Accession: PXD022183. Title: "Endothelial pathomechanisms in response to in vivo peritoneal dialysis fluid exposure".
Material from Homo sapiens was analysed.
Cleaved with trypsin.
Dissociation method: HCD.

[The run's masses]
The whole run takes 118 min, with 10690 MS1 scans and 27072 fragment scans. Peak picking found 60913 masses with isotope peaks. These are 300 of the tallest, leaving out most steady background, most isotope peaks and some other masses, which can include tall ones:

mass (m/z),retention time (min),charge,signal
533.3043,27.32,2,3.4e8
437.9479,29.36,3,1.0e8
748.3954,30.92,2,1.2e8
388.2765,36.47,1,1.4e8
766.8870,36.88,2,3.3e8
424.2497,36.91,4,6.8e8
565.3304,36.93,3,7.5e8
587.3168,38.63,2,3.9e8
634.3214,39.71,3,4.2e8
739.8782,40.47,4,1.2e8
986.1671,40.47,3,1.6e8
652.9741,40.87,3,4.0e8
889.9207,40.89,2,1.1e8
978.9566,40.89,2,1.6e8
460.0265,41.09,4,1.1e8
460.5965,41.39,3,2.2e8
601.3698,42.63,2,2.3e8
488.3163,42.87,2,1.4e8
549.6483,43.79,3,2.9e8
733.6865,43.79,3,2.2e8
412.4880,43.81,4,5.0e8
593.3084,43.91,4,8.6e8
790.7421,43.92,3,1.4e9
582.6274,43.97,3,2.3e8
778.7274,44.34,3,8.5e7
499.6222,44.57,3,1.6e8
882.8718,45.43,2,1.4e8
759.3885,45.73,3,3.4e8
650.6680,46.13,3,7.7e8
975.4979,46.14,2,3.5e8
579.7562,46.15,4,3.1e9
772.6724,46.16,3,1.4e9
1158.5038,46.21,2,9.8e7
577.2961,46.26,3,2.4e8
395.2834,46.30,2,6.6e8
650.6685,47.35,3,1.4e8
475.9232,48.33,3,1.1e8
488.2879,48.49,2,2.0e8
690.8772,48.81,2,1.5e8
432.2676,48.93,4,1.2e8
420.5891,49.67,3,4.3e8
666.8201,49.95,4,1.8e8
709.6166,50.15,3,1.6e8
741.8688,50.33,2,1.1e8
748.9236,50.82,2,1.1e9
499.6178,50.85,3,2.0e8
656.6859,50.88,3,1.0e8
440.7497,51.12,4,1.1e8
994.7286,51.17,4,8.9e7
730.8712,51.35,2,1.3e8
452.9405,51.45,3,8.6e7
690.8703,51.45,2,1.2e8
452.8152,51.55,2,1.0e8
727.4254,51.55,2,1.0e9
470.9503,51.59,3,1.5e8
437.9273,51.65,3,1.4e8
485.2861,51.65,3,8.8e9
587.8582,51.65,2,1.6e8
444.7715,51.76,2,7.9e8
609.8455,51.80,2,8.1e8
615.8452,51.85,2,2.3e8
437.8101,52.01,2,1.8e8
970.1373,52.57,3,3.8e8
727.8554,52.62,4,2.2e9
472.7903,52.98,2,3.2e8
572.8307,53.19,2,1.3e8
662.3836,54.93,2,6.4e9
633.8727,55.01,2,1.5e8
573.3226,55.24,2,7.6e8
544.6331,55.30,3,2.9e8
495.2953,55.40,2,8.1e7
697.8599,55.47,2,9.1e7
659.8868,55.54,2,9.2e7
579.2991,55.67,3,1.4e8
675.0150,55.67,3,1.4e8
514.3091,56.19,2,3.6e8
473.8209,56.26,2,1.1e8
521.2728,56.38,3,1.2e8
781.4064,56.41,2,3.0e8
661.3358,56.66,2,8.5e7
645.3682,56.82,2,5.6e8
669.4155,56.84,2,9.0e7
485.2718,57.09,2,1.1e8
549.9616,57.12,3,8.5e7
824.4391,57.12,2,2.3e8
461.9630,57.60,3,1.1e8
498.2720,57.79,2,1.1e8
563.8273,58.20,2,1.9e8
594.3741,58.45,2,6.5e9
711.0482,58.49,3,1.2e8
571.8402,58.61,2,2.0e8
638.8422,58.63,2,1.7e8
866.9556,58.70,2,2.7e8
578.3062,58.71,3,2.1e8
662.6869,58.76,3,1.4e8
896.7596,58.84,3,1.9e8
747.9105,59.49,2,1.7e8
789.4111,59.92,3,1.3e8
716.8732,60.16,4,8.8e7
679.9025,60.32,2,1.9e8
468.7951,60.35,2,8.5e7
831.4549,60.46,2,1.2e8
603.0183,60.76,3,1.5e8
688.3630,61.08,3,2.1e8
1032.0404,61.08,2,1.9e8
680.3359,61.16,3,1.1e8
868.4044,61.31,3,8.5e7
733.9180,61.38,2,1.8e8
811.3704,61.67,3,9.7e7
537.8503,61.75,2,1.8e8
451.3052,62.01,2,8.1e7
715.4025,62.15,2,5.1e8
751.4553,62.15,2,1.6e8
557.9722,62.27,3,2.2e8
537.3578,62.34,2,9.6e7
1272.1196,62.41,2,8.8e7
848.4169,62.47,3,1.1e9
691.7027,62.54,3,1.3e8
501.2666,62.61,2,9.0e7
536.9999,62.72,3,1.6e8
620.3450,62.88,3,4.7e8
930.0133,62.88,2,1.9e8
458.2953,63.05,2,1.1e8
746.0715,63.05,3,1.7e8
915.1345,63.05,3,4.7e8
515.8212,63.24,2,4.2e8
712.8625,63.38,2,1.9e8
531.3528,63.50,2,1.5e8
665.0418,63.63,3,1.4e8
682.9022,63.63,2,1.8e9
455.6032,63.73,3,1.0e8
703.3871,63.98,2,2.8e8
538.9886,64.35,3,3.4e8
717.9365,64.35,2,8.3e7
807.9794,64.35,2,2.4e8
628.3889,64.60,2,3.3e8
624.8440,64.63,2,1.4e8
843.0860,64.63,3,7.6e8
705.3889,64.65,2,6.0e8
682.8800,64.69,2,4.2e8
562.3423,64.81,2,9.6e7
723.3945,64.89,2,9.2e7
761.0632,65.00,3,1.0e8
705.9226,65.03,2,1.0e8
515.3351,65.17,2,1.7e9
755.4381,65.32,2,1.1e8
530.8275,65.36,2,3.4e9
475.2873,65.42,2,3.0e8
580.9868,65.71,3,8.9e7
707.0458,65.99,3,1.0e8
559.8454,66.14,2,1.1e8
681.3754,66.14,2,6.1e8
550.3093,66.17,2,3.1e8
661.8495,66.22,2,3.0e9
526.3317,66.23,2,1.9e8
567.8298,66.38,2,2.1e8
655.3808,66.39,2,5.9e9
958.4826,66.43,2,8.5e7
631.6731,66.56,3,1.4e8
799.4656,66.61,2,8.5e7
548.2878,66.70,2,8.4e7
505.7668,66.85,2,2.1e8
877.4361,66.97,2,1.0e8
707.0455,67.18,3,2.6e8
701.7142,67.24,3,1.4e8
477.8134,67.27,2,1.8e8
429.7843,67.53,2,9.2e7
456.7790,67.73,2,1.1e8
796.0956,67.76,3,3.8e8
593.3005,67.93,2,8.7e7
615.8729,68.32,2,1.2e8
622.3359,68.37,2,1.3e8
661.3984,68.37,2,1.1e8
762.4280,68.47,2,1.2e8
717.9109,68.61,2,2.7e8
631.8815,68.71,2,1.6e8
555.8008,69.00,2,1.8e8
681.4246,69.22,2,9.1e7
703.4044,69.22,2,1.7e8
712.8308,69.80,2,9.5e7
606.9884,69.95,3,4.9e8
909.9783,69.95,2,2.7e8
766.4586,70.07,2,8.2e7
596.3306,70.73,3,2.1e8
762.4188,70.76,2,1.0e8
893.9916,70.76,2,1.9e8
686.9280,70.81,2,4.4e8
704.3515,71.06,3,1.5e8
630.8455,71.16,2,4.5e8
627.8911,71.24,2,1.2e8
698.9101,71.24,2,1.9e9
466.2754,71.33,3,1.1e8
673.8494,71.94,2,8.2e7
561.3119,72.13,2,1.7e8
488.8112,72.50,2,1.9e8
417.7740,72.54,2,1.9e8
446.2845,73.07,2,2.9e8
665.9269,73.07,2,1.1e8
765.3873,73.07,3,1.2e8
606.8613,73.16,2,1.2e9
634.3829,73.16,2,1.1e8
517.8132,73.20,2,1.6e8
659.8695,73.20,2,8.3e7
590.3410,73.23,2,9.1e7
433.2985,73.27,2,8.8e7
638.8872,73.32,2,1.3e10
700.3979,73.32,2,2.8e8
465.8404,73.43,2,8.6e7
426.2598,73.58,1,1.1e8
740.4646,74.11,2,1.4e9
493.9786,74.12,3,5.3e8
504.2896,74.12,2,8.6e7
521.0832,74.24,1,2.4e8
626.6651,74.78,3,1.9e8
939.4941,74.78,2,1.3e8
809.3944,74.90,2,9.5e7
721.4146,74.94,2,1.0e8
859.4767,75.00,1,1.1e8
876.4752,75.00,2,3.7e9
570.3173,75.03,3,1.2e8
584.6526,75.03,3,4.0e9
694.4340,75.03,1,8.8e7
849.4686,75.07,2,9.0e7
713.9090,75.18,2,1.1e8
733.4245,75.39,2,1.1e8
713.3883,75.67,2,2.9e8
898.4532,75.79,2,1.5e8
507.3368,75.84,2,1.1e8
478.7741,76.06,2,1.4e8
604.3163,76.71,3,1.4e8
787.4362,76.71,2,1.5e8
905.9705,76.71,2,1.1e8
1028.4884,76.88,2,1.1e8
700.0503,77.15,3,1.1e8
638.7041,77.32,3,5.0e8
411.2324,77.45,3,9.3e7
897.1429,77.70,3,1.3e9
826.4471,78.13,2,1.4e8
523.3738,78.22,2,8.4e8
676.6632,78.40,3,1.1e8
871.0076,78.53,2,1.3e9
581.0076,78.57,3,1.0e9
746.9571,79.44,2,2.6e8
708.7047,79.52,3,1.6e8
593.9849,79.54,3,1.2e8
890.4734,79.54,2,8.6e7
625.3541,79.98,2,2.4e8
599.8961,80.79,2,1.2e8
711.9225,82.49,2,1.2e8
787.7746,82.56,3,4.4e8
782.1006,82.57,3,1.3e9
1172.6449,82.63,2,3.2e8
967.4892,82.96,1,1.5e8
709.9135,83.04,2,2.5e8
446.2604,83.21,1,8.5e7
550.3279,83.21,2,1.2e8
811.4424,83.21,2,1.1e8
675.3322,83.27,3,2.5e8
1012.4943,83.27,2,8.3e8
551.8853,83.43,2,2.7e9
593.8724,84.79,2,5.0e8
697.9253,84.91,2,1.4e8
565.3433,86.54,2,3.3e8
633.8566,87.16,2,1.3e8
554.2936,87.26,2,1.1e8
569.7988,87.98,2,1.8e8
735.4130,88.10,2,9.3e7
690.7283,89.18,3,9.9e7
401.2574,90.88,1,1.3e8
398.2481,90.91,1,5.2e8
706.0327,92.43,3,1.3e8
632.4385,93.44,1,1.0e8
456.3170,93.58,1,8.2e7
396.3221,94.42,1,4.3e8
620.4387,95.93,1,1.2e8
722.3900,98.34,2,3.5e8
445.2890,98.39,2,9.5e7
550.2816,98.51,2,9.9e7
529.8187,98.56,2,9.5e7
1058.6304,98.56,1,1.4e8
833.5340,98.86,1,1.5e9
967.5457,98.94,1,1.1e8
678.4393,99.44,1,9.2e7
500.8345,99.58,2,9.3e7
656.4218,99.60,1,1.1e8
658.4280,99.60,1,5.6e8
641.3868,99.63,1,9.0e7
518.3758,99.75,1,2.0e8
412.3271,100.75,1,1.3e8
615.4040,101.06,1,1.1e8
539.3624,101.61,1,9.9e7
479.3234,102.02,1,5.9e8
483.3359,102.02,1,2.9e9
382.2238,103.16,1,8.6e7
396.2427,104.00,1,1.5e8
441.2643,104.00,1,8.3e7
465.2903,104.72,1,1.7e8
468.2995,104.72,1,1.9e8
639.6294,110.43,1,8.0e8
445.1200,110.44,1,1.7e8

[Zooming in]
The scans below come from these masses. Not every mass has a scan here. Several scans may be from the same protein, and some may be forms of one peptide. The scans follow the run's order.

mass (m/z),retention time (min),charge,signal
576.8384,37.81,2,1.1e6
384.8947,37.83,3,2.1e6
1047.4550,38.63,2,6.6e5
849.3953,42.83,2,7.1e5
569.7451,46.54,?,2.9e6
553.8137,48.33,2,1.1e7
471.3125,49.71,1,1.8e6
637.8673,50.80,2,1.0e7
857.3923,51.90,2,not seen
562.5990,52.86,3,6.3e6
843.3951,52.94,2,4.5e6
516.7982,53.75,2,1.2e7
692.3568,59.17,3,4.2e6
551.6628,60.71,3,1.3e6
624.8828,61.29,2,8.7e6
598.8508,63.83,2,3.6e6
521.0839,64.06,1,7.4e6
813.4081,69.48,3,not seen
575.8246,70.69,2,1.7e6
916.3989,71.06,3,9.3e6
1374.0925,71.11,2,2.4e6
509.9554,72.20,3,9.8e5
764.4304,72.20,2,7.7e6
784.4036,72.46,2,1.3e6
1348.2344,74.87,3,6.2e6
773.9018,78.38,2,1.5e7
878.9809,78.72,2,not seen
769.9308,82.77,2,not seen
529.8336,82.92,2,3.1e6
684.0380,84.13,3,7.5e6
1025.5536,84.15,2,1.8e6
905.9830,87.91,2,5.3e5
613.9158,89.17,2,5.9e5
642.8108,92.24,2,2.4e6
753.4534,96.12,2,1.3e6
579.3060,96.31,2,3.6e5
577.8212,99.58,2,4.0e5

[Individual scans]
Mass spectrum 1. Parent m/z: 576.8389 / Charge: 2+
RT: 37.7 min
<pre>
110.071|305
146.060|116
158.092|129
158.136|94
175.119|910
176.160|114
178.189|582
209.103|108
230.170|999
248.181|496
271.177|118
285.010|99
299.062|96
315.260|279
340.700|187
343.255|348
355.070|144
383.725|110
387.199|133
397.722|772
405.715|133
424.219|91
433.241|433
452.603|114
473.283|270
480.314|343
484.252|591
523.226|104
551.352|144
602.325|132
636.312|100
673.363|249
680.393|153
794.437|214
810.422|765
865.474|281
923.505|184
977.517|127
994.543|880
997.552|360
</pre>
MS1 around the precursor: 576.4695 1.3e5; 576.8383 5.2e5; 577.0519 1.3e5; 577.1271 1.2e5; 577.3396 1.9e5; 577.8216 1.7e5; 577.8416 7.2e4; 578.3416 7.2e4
Best match: [+229.1629]-IHAENAIR, confident, 99%
Fragment ions:
175.119 → y1
473.283 → y4
602.325 → y5
673.363 → y6
810.422 → y7
405.715 → y7²⁺
343.255 → b1
480.314 → b2
551.352 → b3
680.393 → b4
340.700 → b4²⁺
794.437 → b5
397.722 → b5²⁺
865.474 → b6
433.241 → b6²⁺
158.092 → y1-NH3
271.177 → y2-NH3
315.260 → a1
209.103 → int HA
110.071 → immonium H
230.170 → intact tag

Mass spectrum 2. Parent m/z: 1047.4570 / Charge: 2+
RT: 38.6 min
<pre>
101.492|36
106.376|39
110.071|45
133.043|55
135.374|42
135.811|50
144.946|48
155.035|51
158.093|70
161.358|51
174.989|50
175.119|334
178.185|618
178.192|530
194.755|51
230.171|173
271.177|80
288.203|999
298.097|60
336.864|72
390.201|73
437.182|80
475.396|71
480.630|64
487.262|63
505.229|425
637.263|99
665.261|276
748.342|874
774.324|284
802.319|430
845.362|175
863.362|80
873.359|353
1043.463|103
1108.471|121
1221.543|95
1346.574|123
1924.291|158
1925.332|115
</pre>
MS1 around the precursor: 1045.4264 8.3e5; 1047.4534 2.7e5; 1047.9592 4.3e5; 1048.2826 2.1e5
Best match: [+229.1629]-C[+57.0215]DC[+57.0215]HALGSTN[+0.9840]GQC[+57.0215]DIR, confident, 99%
Fragment ions:
175.119 → y1
288.203 → y2
748.342 → y6
863.362 → y7
1108.471 → y10
390.201 → b1
505.229 → b2
665.261 → b3
802.319 → b4
873.359 → b5
1043.463 → b7
1346.574 → b10
158.093 → y1-NH3
271.177 → y2-NH3
845.362 → y7-H2O
637.263 → a3
774.324 → a4
298.097 → int C[+57.0215]H
110.071 → immonium H
133.043 → immonium C(cam)
230.171 → intact tag

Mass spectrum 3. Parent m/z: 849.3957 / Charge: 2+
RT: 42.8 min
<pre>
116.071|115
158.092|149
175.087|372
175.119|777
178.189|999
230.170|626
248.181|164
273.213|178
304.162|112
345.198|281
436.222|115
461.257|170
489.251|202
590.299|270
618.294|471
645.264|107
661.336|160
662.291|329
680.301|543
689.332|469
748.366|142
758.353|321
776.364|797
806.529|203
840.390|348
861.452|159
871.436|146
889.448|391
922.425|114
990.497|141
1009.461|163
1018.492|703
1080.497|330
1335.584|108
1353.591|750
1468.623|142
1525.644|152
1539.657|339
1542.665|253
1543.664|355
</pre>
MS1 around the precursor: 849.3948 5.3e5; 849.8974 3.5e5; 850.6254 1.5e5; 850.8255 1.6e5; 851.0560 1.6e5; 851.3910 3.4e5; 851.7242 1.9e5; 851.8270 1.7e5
Best match: [+229.1629]-DGSEASLEW[+15.9949]SSER, leaning, 70%
Fragment ions:
175.119 → y1
304.162 → y2
680.301 → y5
922.425 → y7
1009.461 → y8
1080.497 → y9
1353.591 → y12
345.198 → b1
489.251 → b3
618.294 → b4
689.332 → b5
776.364 → b6
889.448 → b7
1018.492 → b8
158.092 → y1-NH3
662.291 → y5-H2O
1335.584 → y12-H2O
758.353 → b6-H2O
871.436 → b7-H2O
461.257 → a3
590.299 → a4
661.336 → a5
748.366 → a6
861.452 → a7
990.497 → a8
840.390 → p-H2O²⁺
230.170 → intact tag

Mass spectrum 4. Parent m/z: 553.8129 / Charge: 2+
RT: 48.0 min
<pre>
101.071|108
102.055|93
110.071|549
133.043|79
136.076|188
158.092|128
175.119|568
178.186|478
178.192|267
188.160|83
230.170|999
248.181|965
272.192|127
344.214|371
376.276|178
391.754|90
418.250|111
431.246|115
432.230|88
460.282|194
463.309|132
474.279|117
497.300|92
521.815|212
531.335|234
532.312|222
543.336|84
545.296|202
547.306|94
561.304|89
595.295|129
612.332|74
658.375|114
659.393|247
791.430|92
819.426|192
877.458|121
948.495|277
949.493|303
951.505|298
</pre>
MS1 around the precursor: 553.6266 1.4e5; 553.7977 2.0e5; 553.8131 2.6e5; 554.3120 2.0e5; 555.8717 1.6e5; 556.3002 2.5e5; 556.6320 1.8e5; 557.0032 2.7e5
Best match: [+229.1629]-STLQC[+57.0215]IR, confident, 98%
Fragment ions:
175.119 → y1
418.250 → b2
531.335 → b3
659.393 → b4
819.426 → b5
158.092 → y1-NH3
791.430 → a5
545.296 → p-NH3²⁺
101.071 → immonium Q
133.043 → immonium C(cam)
230.170 → intact tag

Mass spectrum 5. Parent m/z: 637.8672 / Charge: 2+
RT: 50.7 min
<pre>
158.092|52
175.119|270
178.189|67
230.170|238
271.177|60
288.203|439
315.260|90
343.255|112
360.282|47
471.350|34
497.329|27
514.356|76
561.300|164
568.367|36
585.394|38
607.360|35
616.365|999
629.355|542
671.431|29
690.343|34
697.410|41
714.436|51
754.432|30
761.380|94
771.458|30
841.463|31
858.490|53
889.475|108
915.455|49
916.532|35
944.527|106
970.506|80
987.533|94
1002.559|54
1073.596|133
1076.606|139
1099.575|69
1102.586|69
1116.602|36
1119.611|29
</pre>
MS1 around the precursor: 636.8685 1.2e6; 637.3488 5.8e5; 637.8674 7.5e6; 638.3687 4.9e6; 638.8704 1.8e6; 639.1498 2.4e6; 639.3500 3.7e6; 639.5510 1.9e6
Best match: [+229.1629]-INNSLSELR, confident, 99%
Fragment ions:
175.119 → y1
288.203 → y2
343.255 → b1
771.458 → b5
858.490 → b6
987.533 → b7
158.092 → y1-NH3
271.177 → y2-NH3
915.455 → y8-NH3
754.432 → b5-NH3
841.463 → b6-NH3
970.506 → b7-NH3
315.260 → a1
629.355 → p-NH3²⁺
230.170 → intact tag

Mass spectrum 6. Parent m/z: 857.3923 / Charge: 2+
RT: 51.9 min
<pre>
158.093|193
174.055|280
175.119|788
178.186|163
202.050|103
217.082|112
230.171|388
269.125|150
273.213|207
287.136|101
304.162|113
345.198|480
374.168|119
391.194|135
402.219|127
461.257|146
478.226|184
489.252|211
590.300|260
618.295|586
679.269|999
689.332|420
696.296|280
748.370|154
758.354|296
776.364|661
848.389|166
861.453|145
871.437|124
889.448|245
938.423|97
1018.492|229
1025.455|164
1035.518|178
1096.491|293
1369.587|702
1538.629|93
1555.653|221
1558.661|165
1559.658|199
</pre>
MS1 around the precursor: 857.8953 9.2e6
Best match: [+229.1629]-DGSEASLEW[+31.9898]SSER, fairly confident, 90%
Fragment ions:
175.119 → y1
304.162 → y2
391.194 → y3
478.226 → y4
696.296 → y5
938.423 → y7
1025.455 → y8
1096.491 → y9
1369.587 → y12
345.198 → b1
402.219 → b2
489.252 → b3
618.295 → b4
689.332 → b5
776.364 → b6
889.448 → b7
1018.492 → b8
158.093 → y1-NH3
287.136 → y2-NH3
374.168 → y3-NH3
679.269 → y5-NH3
758.354 → b6-H2O
871.437 → b7-H2O
461.257 → a3
590.300 → a4
748.370 → a6
861.453 → a7
848.389 → p-H2O²⁺
217.082 → int SE
230.171 → intact tag

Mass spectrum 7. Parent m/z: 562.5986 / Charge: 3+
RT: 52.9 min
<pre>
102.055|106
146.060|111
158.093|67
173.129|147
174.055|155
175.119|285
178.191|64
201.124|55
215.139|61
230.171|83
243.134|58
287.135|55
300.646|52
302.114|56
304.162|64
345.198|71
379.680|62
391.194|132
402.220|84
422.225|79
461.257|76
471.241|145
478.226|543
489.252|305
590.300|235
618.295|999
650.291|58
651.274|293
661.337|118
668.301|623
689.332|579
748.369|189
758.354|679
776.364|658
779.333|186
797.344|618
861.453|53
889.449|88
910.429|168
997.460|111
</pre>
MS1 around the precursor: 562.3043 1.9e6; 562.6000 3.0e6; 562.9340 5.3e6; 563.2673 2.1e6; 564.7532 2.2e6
Compared with scan 6, this peptide measures about 28.00 Da lighter. The peaks in common include that scan's b4, b5, b6, b7, y1, y2, y3 and y4. Shifted by that mass: that scan's y5 to 668.301, y7 to 910.429, y8 to 997.460.
Best match: [+229.1629]-DGSEASLEW[+3.9949]SSER, fairly confident, 90%
Fragment ions:
175.119 → y1
304.162 → y2
391.194 → y3
478.226 → y4
668.301 → y5
797.344 → y6
910.429 → y7
997.460 → y8
345.198 → b1
402.220 → b2
489.252 → b3
618.295 → b4
689.332 → b5
776.364 → b6
889.449 → b7
158.093 → y1-NH3
287.135 → y2-NH3
650.291 → y5-H2O
651.274 → y5-NH3
779.333 → y6-H2O
471.241 → b3-H2O
758.354 → b6-H2O
461.257 → a3
590.300 → a4
661.337 → a5
748.369 → a6
861.453 → a7
173.129 → int SL-CO
201.124 → int SL
215.139 → int LE-CO
243.134 → int LE
102.055 → immonium E
230.171 → intact tag

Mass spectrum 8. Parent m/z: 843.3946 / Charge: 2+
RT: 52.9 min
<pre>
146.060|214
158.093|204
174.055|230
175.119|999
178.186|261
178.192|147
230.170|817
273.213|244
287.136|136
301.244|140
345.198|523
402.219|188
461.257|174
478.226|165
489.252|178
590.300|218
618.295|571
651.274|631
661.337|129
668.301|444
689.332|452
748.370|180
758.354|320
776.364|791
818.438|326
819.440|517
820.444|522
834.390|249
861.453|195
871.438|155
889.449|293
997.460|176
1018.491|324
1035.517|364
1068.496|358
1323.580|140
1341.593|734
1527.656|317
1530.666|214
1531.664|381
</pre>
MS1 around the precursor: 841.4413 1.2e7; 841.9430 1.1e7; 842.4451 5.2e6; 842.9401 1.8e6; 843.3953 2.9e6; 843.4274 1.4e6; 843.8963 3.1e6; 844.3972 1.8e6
The same neutral mass as scan 7, in a different charge state and at about the same time. Recurring here: scan 7's b4, b5, b6, b7, y1, y4, y5 and y8.
Best match: [+229.1629]-DGSEASLEW[+3.9949]SSER, fairly confident, 90%
Fragment ions:
175.119 → y1
478.226 → y4
668.301 → y5
997.460 → y8
1068.496 → y9
1341.593 → y12
345.198 → b1
402.219 → b2
489.252 → b3
618.295 → b4
689.332 → b5
776.364 → b6
889.449 → b7
1018.491 → b8
158.093 → y1-NH3
287.136 → y2-NH3
651.274 → y5-NH3
1323.580 → y12-H2O
758.354 → b6-H2O
871.438 → b7-H2O
461.257 → a3
590.300 → a4
661.337 → a5
748.370 → a6
861.453 → a7
834.390 → p-H2O²⁺
230.170 → intact tag

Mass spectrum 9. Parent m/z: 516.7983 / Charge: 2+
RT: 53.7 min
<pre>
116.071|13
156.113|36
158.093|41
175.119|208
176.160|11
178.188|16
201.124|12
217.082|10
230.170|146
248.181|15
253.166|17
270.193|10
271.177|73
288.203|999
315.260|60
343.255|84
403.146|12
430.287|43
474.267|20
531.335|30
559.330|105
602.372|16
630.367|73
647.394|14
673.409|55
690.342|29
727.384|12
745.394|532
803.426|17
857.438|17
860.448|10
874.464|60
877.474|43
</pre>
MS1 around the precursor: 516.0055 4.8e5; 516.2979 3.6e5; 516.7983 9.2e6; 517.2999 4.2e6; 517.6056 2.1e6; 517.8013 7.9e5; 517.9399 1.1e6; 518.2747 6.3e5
Best match: [+229.1629]-LSEADIR, fairly confident, 90%; alternatively [+229.1629]-LSEADLR, doubtful, 5%
Fragment ions under the best match:
175.119 → y1
288.203 → y2
474.267 → y4
690.342 → y6
343.255 → b1
430.287 → b2
559.330 → b3
630.367 → b4
745.394 → b5
158.093 → y1-NH3
270.193 → y2-H2O
271.177 → y2-NH3
727.384 → b5-H2O
315.260 → a1
531.335 → a3
602.372 → a4
217.082 → int SE
403.146 → int SEAD
230.170 → intact tag

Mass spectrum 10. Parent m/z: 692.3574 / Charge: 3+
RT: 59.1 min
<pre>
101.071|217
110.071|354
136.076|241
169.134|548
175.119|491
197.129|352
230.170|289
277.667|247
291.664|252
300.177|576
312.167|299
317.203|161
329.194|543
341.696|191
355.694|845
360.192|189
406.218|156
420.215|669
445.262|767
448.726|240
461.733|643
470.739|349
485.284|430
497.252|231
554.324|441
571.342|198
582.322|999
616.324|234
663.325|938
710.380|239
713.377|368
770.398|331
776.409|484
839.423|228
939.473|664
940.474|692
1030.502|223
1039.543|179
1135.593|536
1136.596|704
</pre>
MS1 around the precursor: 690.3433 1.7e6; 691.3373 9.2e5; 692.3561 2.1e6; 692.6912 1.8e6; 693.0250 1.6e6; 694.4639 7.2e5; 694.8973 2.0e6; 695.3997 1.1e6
Best match: [+229.1629]-SQHQETPVYLGATAGMR, confident, 99%
Fragment ions:
175.119 → y1
663.325 → y7
776.409 → y8
939.473 → y9
1135.593 → y11
317.203 → b1
445.262 → b2
582.322 → b3
291.664 → b3²⁺
710.380 → b4
355.694 → b4²⁺
839.423 → b5
420.215 → b5²⁺
940.474 → b6
470.739 → b6²⁺
1136.596 → b8
461.733 → b6-H2O²⁺
554.324 → a3
169.134 → int PV-CO
197.129 → int PV
360.192 → int PVY
101.071 → immonium Q
110.071 → immonium H
136.076 → immonium Y
230.170 → intact tag

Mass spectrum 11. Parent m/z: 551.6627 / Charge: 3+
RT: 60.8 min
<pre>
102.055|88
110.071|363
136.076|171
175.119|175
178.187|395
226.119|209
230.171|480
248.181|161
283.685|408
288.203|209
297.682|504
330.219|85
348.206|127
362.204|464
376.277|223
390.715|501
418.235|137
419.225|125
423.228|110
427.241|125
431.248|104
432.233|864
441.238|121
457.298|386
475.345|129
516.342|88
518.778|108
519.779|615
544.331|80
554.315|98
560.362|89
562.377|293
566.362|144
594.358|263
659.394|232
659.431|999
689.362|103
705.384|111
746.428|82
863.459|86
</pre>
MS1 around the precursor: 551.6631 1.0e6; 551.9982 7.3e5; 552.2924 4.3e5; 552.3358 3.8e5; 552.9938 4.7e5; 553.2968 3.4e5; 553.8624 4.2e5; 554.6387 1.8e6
Best match: [+229.1629]-LGGHEGTIPSK[+229.1629]V, confident, 99%
Fragment ions:
475.345 → y2
562.377 → y3
659.431 → y4
330.219 → y4²⁺
457.298 → b3
594.358 → b4
297.682 → b4²⁺
362.204 → b5²⁺
390.715 → b6²⁺
441.238 → b7²⁺
705.384 → b5-H2O
863.459 → b7-H2O
432.233 → b7-H2O²⁺
566.362 → a4
102.055 → immonium E
110.071 → immonium H
230.171 → intact tag

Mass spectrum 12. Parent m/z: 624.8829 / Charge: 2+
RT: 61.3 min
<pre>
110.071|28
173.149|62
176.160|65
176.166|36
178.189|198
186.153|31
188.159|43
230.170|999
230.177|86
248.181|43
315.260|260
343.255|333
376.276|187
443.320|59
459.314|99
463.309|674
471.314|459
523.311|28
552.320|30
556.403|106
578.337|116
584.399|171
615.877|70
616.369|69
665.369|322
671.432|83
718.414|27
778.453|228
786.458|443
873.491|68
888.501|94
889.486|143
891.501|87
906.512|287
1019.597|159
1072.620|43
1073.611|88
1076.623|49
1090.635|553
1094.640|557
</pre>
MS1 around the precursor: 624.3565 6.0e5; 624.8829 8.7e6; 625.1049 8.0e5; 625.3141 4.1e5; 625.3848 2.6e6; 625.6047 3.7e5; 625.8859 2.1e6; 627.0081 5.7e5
Best match: [+229.1629]-IQLSDSK[+229.1629], confident, 99%
Fragment ions:
376.276 → y1
463.309 → y2
578.337 → y3
665.369 → y4
778.453 → y5
906.512 → y6
343.255 → b1
471.314 → b2
584.399 → b3
671.432 → b4
786.458 → b5
873.491 → b6
888.501 → y6-H2O
889.486 → y6-NH3
315.260 → a1
443.320 → a2
556.403 → a3
615.877 → p-H2O²⁺
616.369 → p-NH3²⁺
230.170 → intact tag

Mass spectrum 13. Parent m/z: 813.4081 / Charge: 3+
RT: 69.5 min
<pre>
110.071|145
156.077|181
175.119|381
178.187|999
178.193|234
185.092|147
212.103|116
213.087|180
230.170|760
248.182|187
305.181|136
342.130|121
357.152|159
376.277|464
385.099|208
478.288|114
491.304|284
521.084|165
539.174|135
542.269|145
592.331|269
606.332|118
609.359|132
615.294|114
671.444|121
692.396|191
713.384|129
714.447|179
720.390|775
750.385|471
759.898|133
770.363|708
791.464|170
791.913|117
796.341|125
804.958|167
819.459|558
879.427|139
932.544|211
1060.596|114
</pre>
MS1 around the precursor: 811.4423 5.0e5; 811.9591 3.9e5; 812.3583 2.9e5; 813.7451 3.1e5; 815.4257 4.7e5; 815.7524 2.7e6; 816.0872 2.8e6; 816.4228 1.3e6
Best match: [+229.1629]-TFNQVIQTGPDEEGSDDK[+229.1629], confident, 99%
Fragment ions:
376.277 → y1
491.304 → y2
606.332 → y3
750.385 → y5
879.427 → y6
478.288 → b2
592.331 → b3
720.390 → b4
819.459 → b5
932.544 → b6
1060.596 → b7
692.396 → a4
791.464 → a5
342.130 → int PDE
230.170 → intact tag

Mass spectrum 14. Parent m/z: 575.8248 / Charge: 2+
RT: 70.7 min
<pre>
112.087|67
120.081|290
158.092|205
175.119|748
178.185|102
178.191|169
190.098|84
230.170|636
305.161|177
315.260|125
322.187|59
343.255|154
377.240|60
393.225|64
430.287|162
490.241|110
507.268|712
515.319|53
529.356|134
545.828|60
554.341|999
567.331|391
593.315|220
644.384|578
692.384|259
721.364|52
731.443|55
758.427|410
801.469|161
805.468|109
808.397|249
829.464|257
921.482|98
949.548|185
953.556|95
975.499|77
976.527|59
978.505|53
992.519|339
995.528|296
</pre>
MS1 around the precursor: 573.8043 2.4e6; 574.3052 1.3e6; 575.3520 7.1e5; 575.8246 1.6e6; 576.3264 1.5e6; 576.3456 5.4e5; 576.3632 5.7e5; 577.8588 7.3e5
Best match: [+229.1629]-LSVDNAFR, confident, 99%
Fragment ions:
175.119 → y1
322.187 → y2
393.225 → y3
507.268 → y4
721.364 → y6
808.397 → y7
343.255 → b1
430.287 → b2
529.356 → b3
644.384 → b4
758.427 → b5
829.464 → b6
976.527 → b7
158.092 → y1-NH3
305.161 → y2-NH3
490.241 → y4-NH3
315.260 → a1
801.469 → a6
112.087 → immonium R-NH3
120.081 → immonium F
230.170 → intact tag

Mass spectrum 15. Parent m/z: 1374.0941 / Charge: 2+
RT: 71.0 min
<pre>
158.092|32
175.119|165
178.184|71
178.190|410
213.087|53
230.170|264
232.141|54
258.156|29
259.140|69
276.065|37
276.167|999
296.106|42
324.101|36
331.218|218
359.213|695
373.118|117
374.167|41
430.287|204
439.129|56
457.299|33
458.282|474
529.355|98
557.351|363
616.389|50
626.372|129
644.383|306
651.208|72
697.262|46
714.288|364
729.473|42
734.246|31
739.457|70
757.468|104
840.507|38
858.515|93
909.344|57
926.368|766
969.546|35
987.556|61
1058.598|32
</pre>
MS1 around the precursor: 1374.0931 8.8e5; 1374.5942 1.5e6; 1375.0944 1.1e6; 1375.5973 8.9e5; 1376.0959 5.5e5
Best match: [+229.1629]-EVVSLTEAC[+57.0215]C[+57.0215]AEGADPDC[+57.0215]YDTR, confident, 99%
Fragment ions:
175.119 → y1
276.167 → y2
714.288 → y5
926.368 → y7
359.213 → b1
458.282 → b2
557.351 → b3
644.383 → b4
757.468 → b5
858.515 → b6
987.556 → b7
1058.598 → b8
158.092 → y1-NH3
258.156 → y2-H2O
259.140 → y2-NH3
374.167 → y3-NH3
697.262 → y5-NH3
909.344 → y7-NH3
626.372 → b4-H2O
739.457 → b5-H2O
840.507 → b6-H2O
969.546 → b7-H2O
331.218 → a1
430.287 → a2
529.355 → a3
616.389 → a4
729.473 → a5
213.087 → int DP
276.065 → int DC[+57.0215]
296.106 → int C[+57.0215]Y-CO
324.101 → int C[+57.0215]Y
373.118 → int PDC[+57.0215]
439.129 → int DC[+57.0215]Y
651.208 → int PDC[+57.0215]YD
230.170 → intact tag

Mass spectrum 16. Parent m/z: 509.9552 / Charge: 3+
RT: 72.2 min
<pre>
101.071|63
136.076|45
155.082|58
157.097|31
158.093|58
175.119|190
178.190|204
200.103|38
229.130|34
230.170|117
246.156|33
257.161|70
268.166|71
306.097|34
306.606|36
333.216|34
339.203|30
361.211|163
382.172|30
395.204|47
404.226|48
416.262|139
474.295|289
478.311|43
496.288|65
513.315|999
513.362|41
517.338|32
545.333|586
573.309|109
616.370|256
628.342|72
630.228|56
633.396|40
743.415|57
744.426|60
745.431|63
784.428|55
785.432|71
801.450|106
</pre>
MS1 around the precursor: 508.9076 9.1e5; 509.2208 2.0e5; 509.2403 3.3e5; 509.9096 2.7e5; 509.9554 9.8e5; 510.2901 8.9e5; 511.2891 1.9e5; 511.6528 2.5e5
Best match: [+229.1629]-MLAAQGVDPGLAR, confident, 99%
Fragment ions:
175.119 → y1
246.156 → y2
416.262 → y4
513.315 → y5
257.161 → y5²⁺
628.342 → y6
784.428 → y8
361.211 → b1
474.295 → b2
545.333 → b3
616.370 → b4
744.426 → b5
801.450 → b6
158.093 → y1-NH3
229.130 → y2-NH3
496.288 → y5-NH3
333.216 → a1
517.338 → a3
155.082 → int PG
157.097 → int GV
200.103 → int AQ
268.166 → int PGL
339.203 → int PGLA
101.071 → immonium Q
230.170 → intact tag

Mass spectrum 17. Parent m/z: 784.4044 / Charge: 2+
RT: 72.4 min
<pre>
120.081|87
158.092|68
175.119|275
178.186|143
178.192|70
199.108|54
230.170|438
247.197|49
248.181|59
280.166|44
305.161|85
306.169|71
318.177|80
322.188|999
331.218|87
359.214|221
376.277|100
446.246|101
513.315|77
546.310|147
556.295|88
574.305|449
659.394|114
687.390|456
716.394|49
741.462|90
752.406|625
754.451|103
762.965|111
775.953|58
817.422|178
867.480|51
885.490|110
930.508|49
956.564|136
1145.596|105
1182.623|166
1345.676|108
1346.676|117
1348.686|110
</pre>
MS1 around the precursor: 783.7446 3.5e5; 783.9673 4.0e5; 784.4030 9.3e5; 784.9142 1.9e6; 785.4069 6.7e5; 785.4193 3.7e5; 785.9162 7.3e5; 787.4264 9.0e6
Best match: [+229.1629]-ESQLPTVM[+15.9949]DFR, confident, 99%
Fragment ions:
175.119 → y1
322.188 → y2
359.214 → b1
446.246 → b2
574.305 → b3
687.390 → b4
885.490 → b6
158.092 → y1-NH3
305.161 → y2-NH3
817.422 → y7-CH4SO
930.508 → y8-CH4SO
1145.596 → y10-CH4SO
556.295 → b3-H2O
867.480 → b6-H2O
1182.623 → b9-CH4SO
331.218 → a1
546.310 → a3
659.394 → a4
752.406 → p-CH4SO²⁺
199.108 → int PT
120.081 → immonium F
230.170 → intact tag

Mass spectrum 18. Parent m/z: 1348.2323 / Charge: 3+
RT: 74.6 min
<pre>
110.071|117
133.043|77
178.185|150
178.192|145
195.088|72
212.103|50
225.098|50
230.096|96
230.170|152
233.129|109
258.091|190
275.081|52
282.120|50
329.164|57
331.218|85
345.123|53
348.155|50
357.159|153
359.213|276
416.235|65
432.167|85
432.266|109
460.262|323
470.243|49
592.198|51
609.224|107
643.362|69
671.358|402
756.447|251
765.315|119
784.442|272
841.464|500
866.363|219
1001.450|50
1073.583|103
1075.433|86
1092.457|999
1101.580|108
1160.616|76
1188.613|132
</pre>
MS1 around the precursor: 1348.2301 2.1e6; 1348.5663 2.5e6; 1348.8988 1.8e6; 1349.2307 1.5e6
Best match: [+229.1629]-ETPNLGPYSPC[+57.0215]VLC[+57.0215]AC[+57.0215]N[+0.9840]GHSETC[+57.0215]DPETGVC[+57.0215]NC[+57.0215]R as its M+1 isotope, fairly confident, 90%
Fragment ions:
225.098 → y3²⁺
609.224 → y4
765.315 → y6
866.363 → y7
1092.457 → y9
359.213 → b1
460.262 → b2
671.358 → b4
784.442 → b5
841.464 → b6
1101.580 → b8
1188.613 → b9
432.167 → y3-NH3
592.198 → y4-NH3
1075.433 → y9-NH3
331.218 → a1
432.266 → a2
643.362 → a4
756.447 → a5
1073.583 → a8
1160.616 → a9
195.088 → int GH
212.103 → int PN
230.096 → int PC[+57.0215]-CO
258.091 → int PC[+57.0215]
275.081 → int C[+57.0215]N
282.120 → int GHS
345.123 → int SPC[+57.0215]
348.155 → int PYS
357.159 → int PC[+57.0215]V
470.243 → int PC[+57.0215]VL
110.071 → immonium H
133.043 → immonium C(cam)
230.170 → intact tag

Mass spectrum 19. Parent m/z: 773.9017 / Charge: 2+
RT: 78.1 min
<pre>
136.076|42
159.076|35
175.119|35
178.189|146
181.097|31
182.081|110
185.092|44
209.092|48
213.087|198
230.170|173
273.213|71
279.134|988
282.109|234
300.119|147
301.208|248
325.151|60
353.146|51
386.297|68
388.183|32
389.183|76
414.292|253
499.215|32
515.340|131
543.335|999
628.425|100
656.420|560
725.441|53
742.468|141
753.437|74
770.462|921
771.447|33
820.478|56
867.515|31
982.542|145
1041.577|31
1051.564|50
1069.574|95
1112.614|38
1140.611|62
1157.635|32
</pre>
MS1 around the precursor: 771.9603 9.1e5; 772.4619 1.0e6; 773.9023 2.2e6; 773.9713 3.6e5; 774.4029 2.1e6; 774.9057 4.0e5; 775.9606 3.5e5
Best match: [+229.1629]-AIEINPDSAQPY, confident, 99%
Fragment ions:
182.081 → y1
279.134 → y2
301.208 → b1
414.292 → b2
543.335 → b3
656.420 → b4
770.462 → b5
867.515 → b6
982.542 → b7
1069.574 → b8
1140.611 → b9
389.183 → y3-H2O
753.437 → b5-NH3
1051.564 → b8-H2O
273.213 → a1
386.297 → a2
515.340 → a3
628.425 → a4
742.468 → a5
1041.577 → a8
1112.614 → a9
159.076 → int SA
185.092 → int PD-CO
213.087 → int PD
282.109 → int PDS-H2O
300.119 → int PDS
499.215 → int PDSAQ
136.076 → immonium Y
230.170 → intact tag

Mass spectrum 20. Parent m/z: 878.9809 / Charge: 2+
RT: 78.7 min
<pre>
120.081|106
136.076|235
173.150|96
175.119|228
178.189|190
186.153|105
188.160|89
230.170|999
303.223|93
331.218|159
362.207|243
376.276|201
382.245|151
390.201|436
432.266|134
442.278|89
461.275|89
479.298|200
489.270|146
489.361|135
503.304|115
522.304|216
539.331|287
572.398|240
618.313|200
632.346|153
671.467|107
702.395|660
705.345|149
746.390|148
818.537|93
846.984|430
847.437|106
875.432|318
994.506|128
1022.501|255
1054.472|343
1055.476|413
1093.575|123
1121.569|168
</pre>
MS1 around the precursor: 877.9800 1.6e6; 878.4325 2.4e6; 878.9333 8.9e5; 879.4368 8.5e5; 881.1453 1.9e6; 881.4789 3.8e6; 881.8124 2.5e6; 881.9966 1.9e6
Best match: [+229.1629]-TTAENEFVM[+15.9949]LK[+229.1629], confident, 99%
Fragment ions:
376.276 → y1
489.361 → y2
331.218 → b1
432.266 → b2
503.304 → b3
632.346 → b4
746.390 → b5
875.432 → b6
1022.501 → b7
1121.569 → b8
572.398 → y3-CH4SO
671.467 → y4-CH4SO
818.537 → y5-CH4SO
303.223 → a1
847.437 → a6
994.506 → a7
1093.575 → a8
846.984 → p-CH4SO²⁺
120.081 → immonium F
230.170 → intact tag

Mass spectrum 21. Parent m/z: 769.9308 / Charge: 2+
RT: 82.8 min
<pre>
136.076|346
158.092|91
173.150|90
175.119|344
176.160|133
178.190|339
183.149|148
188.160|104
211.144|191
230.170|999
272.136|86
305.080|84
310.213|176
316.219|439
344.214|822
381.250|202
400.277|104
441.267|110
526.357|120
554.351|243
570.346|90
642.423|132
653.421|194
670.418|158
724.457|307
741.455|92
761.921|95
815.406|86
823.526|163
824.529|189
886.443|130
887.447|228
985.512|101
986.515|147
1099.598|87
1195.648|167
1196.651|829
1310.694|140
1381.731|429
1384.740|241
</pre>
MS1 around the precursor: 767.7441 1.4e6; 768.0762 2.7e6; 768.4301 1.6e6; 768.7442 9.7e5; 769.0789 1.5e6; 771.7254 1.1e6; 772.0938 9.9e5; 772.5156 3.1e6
Best match: [+229.1629]-NPLVAVYYTNR, confident, 99%
Fragment ions:
175.119 → y1
815.406 → y6
886.443 → y7
985.512 → y8
1195.648 → y10
344.214 → b1
441.267 → b2
554.351 → b3
653.421 → b4
724.457 → b5
823.526 → b6
158.092 → y1-NH3
272.136 → y2-NH3
316.219 → a1
526.357 → a3
183.149 → int PL-CO
211.144 → int PL
310.213 → int PLV
381.250 → int PLVA
136.076 → immonium Y
230.170 → intact tag

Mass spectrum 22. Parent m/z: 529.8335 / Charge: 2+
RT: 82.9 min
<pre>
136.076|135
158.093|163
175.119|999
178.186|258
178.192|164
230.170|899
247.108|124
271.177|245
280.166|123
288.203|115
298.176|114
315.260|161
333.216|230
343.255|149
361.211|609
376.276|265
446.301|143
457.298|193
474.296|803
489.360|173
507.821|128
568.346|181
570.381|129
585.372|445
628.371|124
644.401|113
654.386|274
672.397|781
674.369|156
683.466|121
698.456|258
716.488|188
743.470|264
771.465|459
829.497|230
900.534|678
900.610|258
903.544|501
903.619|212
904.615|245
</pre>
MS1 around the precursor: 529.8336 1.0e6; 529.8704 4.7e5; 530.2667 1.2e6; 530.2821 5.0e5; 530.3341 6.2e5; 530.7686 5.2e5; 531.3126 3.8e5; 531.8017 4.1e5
Best match: [+229.1629]-MLPTVLR, confident, 98%
Fragment ions:
175.119 → y1
288.203 → y2
585.372 → y5
698.456 → y6
361.211 → b1
474.296 → b2
672.397 → b4
771.465 → b5
158.093 → y1-NH3
271.177 → y2-NH3
568.346 → y5-NH3
654.386 → b4-H2O
333.216 → a1
446.301 → a2
644.401 → a4
743.470 → a5
280.166 → int PTV-H2O
298.176 → int PTV
230.170 → intact tag

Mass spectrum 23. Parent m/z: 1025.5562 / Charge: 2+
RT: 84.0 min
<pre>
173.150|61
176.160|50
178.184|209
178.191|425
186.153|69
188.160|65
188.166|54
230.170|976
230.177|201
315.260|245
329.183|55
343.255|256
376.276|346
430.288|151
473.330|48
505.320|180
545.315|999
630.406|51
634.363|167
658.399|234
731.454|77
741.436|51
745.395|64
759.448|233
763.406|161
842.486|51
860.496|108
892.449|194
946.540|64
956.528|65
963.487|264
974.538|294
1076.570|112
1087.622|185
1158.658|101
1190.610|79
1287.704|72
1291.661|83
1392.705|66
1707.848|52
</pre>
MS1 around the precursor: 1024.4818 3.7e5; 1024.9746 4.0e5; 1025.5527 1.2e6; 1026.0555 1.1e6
Best match: [+229.1629]-ISDLTTNLAEEEEK[+229.1629], confident, 99%
Fragment ions:
376.276 → y1
505.320 → y2
634.363 → y3
763.406 → y4
892.449 → y5
963.487 → y6
1076.570 → y7
1190.610 → y8
1291.661 → y9
1392.705 → y10
1707.848 → y13
343.255 → b1
430.288 → b2
545.315 → b3
658.399 → b4
759.448 → b5
860.496 → b6
974.538 → b7
1087.622 → b8
1158.658 → b9
1287.704 → b10
745.395 → y4-H2O
741.436 → b5-H2O
842.486 → b6-H2O
956.528 → b7-H2O
315.260 → a1
630.406 → a4
731.454 → a5
946.540 → a7
329.183 → int TNL
230.170 → intact tag

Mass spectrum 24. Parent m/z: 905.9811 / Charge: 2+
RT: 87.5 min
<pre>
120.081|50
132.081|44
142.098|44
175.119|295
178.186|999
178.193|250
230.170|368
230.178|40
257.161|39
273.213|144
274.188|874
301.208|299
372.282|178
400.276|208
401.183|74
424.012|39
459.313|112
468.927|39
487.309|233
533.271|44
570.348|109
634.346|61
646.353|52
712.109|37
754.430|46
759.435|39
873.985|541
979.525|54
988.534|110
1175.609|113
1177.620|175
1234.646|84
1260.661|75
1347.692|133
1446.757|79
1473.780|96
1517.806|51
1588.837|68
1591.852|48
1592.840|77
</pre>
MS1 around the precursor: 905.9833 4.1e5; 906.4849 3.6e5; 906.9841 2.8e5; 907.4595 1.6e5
Best match: [+229.1629]-AVSM[+15.9949]PSFSILGSDVR, confident, 99%
Fragment ions:
175.119 → y1
274.188 → y2
533.271 → y5
646.353 → y6
759.435 → y7
1177.620 → y11
301.208 → b1
400.276 → b2
487.309 → b3
634.346 → b4
257.161 → y2-NH3
1260.661 → y12-CH4SO
1347.692 → y13-CH4SO
1446.757 → y14-CH4SO
570.348 → b4-CH4SO
754.430 → b6-CH4SO
988.534 → b8-CH4SO
1473.780 → b13-CH4SO
273.213 → a1
372.282 → a2
459.313 → a3
873.985 → p-CH4SO²⁺
120.081 → immonium F
230.170 → intact tag

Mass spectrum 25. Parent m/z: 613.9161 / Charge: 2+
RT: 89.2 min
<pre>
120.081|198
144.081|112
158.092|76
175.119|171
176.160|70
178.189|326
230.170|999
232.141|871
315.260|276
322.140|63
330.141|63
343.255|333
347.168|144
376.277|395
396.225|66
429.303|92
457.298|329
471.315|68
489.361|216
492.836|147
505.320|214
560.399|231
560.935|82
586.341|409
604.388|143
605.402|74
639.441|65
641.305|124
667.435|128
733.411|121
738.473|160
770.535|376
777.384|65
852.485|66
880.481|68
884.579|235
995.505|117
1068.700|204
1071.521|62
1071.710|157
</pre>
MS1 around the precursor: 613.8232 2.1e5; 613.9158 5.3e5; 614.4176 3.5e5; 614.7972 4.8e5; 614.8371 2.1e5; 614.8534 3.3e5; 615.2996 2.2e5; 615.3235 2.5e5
Best match: [+229.1629]-INPLALK[+229.1629], confident, 98%
Fragment ions:
376.277 → y1
489.361 → y2
560.399 → y3
770.535 → y5
884.579 → y6
343.255 → b1
457.298 → b2
667.435 → b4
738.473 → b5
315.260 → a1
429.303 → a2
639.441 → a4
605.402 → p-NH3²⁺
396.225 → int NPLA
230.170 → intact tag

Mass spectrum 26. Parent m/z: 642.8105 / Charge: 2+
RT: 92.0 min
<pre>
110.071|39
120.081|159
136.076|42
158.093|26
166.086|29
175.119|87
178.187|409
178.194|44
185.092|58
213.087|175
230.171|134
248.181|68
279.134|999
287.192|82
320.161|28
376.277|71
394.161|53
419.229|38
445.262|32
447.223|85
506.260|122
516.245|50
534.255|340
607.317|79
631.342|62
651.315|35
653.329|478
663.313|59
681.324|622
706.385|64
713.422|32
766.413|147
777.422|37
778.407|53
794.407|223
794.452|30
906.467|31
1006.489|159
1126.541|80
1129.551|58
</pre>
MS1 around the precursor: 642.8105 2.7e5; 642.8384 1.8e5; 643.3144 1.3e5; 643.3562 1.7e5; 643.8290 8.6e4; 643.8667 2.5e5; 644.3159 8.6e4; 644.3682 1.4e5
Best match: [+229.1629]-GC[+57.0215]SFLPDPY, confident, 99%
Fragment ions:
279.134 → y2
394.161 → y3
287.192 → b1
447.223 → b2
534.255 → b3
681.324 → b4
794.407 → b5
1006.489 → b7
516.245 → b3-H2O
663.313 → b4-H2O
419.229 → a2
506.260 → a3
653.329 → a4
766.413 → a5
185.092 → int PD-CO
213.087 → int PD
120.081 → immonium F
136.076 → immonium Y
230.171 → intact tag

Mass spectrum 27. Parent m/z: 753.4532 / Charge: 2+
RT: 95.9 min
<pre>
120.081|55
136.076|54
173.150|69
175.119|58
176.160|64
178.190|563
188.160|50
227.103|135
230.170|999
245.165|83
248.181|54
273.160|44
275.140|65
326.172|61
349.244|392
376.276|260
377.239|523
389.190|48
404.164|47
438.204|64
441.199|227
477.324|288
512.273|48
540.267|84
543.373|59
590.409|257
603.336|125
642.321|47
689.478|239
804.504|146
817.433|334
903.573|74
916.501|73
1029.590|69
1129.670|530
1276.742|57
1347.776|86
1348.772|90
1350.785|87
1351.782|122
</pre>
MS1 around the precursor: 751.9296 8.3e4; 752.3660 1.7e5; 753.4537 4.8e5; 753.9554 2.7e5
Best match: [+229.1629]-FPEVDVLTK[+229.1629], confident, 99%
Fragment ions:
376.276 → y1
477.324 → y2
590.409 → y3
689.478 → y4
804.504 → y5
903.573 → y6
1129.670 → y8
377.239 → b1
603.336 → b3
817.433 → b5
916.501 → b6
1029.590 → b7
349.244 → a1
227.103 → int PE
326.172 → int PEV
441.199 → int PEVD
540.267 → int PEVDV
120.081 → immonium F
230.170 → intact tag

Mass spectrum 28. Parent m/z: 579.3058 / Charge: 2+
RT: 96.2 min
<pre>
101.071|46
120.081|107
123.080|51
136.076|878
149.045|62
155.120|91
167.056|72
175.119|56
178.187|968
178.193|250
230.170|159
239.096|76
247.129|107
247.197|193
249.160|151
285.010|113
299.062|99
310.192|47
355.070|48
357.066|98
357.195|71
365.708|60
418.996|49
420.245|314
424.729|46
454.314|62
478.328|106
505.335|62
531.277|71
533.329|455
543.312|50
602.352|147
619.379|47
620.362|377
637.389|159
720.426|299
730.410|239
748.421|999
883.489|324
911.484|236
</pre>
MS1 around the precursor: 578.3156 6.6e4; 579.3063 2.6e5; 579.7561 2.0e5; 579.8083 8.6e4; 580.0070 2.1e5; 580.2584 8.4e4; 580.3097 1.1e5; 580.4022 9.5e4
Best match: [+229.1629]-W[+3.9949]LSQYID, fairly confident, 90%
Fragment ions:
247.129 → y2
420.245 → b1
533.329 → b2
620.362 → b3
748.421 → b4
911.484 → b5
602.352 → b3-H2O
730.410 → b4-H2O
505.335 → a2
720.426 → a4
883.489 → a5
101.071 → immonium Q
136.076 → immonium Y
230.170 → intact tag

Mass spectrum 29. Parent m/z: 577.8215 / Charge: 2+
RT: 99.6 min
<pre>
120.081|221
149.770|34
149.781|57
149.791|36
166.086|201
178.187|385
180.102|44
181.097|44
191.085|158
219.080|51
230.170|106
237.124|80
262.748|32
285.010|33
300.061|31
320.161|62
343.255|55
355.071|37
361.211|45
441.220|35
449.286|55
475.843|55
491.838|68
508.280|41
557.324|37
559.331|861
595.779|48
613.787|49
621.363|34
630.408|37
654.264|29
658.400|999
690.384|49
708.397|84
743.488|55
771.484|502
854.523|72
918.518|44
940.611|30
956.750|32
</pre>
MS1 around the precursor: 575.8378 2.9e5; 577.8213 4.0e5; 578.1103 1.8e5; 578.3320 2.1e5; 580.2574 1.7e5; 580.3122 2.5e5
Best match: [+229.1629]-ITDVIM[+15.9949]AF, confident, 99%
Fragment ions:
166.086 → y1
237.124 → y2
343.255 → b1
559.331 → b3
658.400 → b4
771.484 → b5
918.518 → b6
320.161 → y3-CH4SO
854.523 → b6-CH4SO
630.408 → a4
743.488 → a5
191.085 → int M[+15.9949]A-CO
219.080 → int M[+15.9949]A
120.081 → immonium F
230.170 → intact tag

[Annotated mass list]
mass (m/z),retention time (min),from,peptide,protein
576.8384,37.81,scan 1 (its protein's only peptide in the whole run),[+229.1629]-IHAENAIR,CHMP1B (rests on one peptide)
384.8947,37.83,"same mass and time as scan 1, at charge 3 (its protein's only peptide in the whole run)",[+229.1629]-IHAENAIR,CHMP1B (rests on one peptide)
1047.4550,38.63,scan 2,[+229.1629]-C[+57.0215]DC[+57.0215]HALGSTN[+0.9840]GQC[+57.0215]DIR,LAMC1
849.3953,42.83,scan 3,[+229.1629]-DGSEASLEW[+15.9949]SSER (uncertain),"LAMC1, if the peptide is right"
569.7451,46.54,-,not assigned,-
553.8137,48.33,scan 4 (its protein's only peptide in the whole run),[+229.1629]-STLQC[+57.0215]IR,WDR3 (rests on one peptide)
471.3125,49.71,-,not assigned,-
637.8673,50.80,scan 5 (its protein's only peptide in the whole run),[+229.1629]-INNSLSELR,HEY1 (or a close relative) (rests on one peptide)
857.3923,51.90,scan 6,[+229.1629]-DGSEASLEW[+31.9898]SSER,LAMC1
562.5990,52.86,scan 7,[+229.1629]-DGSEASLEW[+3.9949]SSER,LAMC1
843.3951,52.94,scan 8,[+229.1629]-DGSEASLEW[+3.9949]SSER,LAMC1
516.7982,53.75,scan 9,[+229.1629]-LSEADIR,TYMP (or a close relative)
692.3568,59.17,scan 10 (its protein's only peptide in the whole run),[+229.1629]-SQHQETPVYLGATAGMR,ENTPD1 (rests on one peptide)
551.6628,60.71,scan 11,[+229.1629]-LGGHEGTIPSK[+229.1629]V,ACOT1 (or a close relative)
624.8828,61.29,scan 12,[+229.1629]-IQLSDSK[+229.1629],MYH11
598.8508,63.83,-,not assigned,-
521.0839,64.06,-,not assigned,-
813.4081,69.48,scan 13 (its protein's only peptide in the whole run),[+229.1629]-TFNQVIQTGPDEEGSDDK[+229.1629],IPO7 (rests on one peptide)
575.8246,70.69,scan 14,[+229.1629]-LSVDNAFR,MACF1
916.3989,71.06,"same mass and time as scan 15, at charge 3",[+229.1629]-EVVSLTEAC[+57.0215]C[+57.0215]AEGADPDC[+57.0215]YDTR,GC
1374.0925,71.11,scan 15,[+229.1629]-EVVSLTEAC[+57.0215]C[+57.0215]AEGADPDC[+57.0215]YDTR,GC
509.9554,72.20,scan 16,[+229.1629]-MLAAQGVDPGLAR,TYMP
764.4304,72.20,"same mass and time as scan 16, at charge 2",[+229.1629]-MLAAQGVDPGLAR,TYMP
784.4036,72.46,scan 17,[+229.1629]-ESQLPTVM[+15.9949]DFR,APOB
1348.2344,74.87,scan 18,[+229.1629]-ETPNLGPYSPC[+57.0215]VLC[+57.0215]AC[+57.0215]N[+0.9840]GHSETC[+57.0215]DPETGVC[+57.0215]NC[+57.0215]R as its M+1 isotope,LAMC1
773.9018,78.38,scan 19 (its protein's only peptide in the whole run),[+229.1629]-AIEINPDSAQPY,ST13 (or a close relative) (rests on one peptide)
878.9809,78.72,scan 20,[+229.1629]-TTAENEFVM[+15.9949]LK[+229.1629],"KRT5 (or a close relative), a contaminant"
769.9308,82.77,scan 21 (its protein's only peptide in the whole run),[+229.1629]-NPLVAVYYTNR,STUB1 (rests on one peptide)
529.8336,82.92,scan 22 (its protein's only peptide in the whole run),[+229.1629]-MLPTVLR,PPP2R1A (rests on one peptide)
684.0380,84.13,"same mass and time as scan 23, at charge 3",[+229.1629]-ISDLTTNLAEEEEK[+229.1629],MYH11
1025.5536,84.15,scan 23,[+229.1629]-ISDLTTNLAEEEEK[+229.1629],MYH11
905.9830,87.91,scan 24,[+229.1629]-AVSM[+15.9949]PSFSILGSDVR,APOB
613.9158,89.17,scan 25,[+229.1629]-INPLALK[+229.1629],APOB
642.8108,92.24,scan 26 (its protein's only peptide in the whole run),[+229.1629]-GC[+57.0215]SFLPDPY,PSAP (rests on one peptide)
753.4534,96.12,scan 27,[+229.1629]-FPEVDVLTK[+229.1629],APOB
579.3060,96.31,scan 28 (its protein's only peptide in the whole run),[+229.1629]-W[+3.9949]LSQYID,SAR1A (rests on one peptide)
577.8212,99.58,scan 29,[+229.1629]-ITDVIM[+15.9949]AF,MYH11

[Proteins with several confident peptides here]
- Scans 2, 6, 7, 8 and 18: 3 peptides of Laminin subunit gamma-1 (LAMC1, P11047). These scans cover residues 532-544, 711-743 and 935-950 of its 1609 residues. Scan 3 may belong here too.
- Scans 9 and 16: 2 peptides of Thymidine phosphorylase (TYMP, P19971). These scans cover residues 49-55 and 346-358 of its 482 residues. 1 of the peptides could also come from a close relative.
- Scans 12, 23 and 29: 3 peptides of Myosin-11 (MYH11, P35749). These scans cover residues 786-793, 1008-1021 and 1371-1377 of its 1972 residues.
- Scans 17, 24, 25 and 27: 4 peptides of Apolipoprotein B-100 (APOB, P04114). These scans cover residues 621-631, 2819-2825, 3277-3291 and 3791-3799 of its 4563 residues.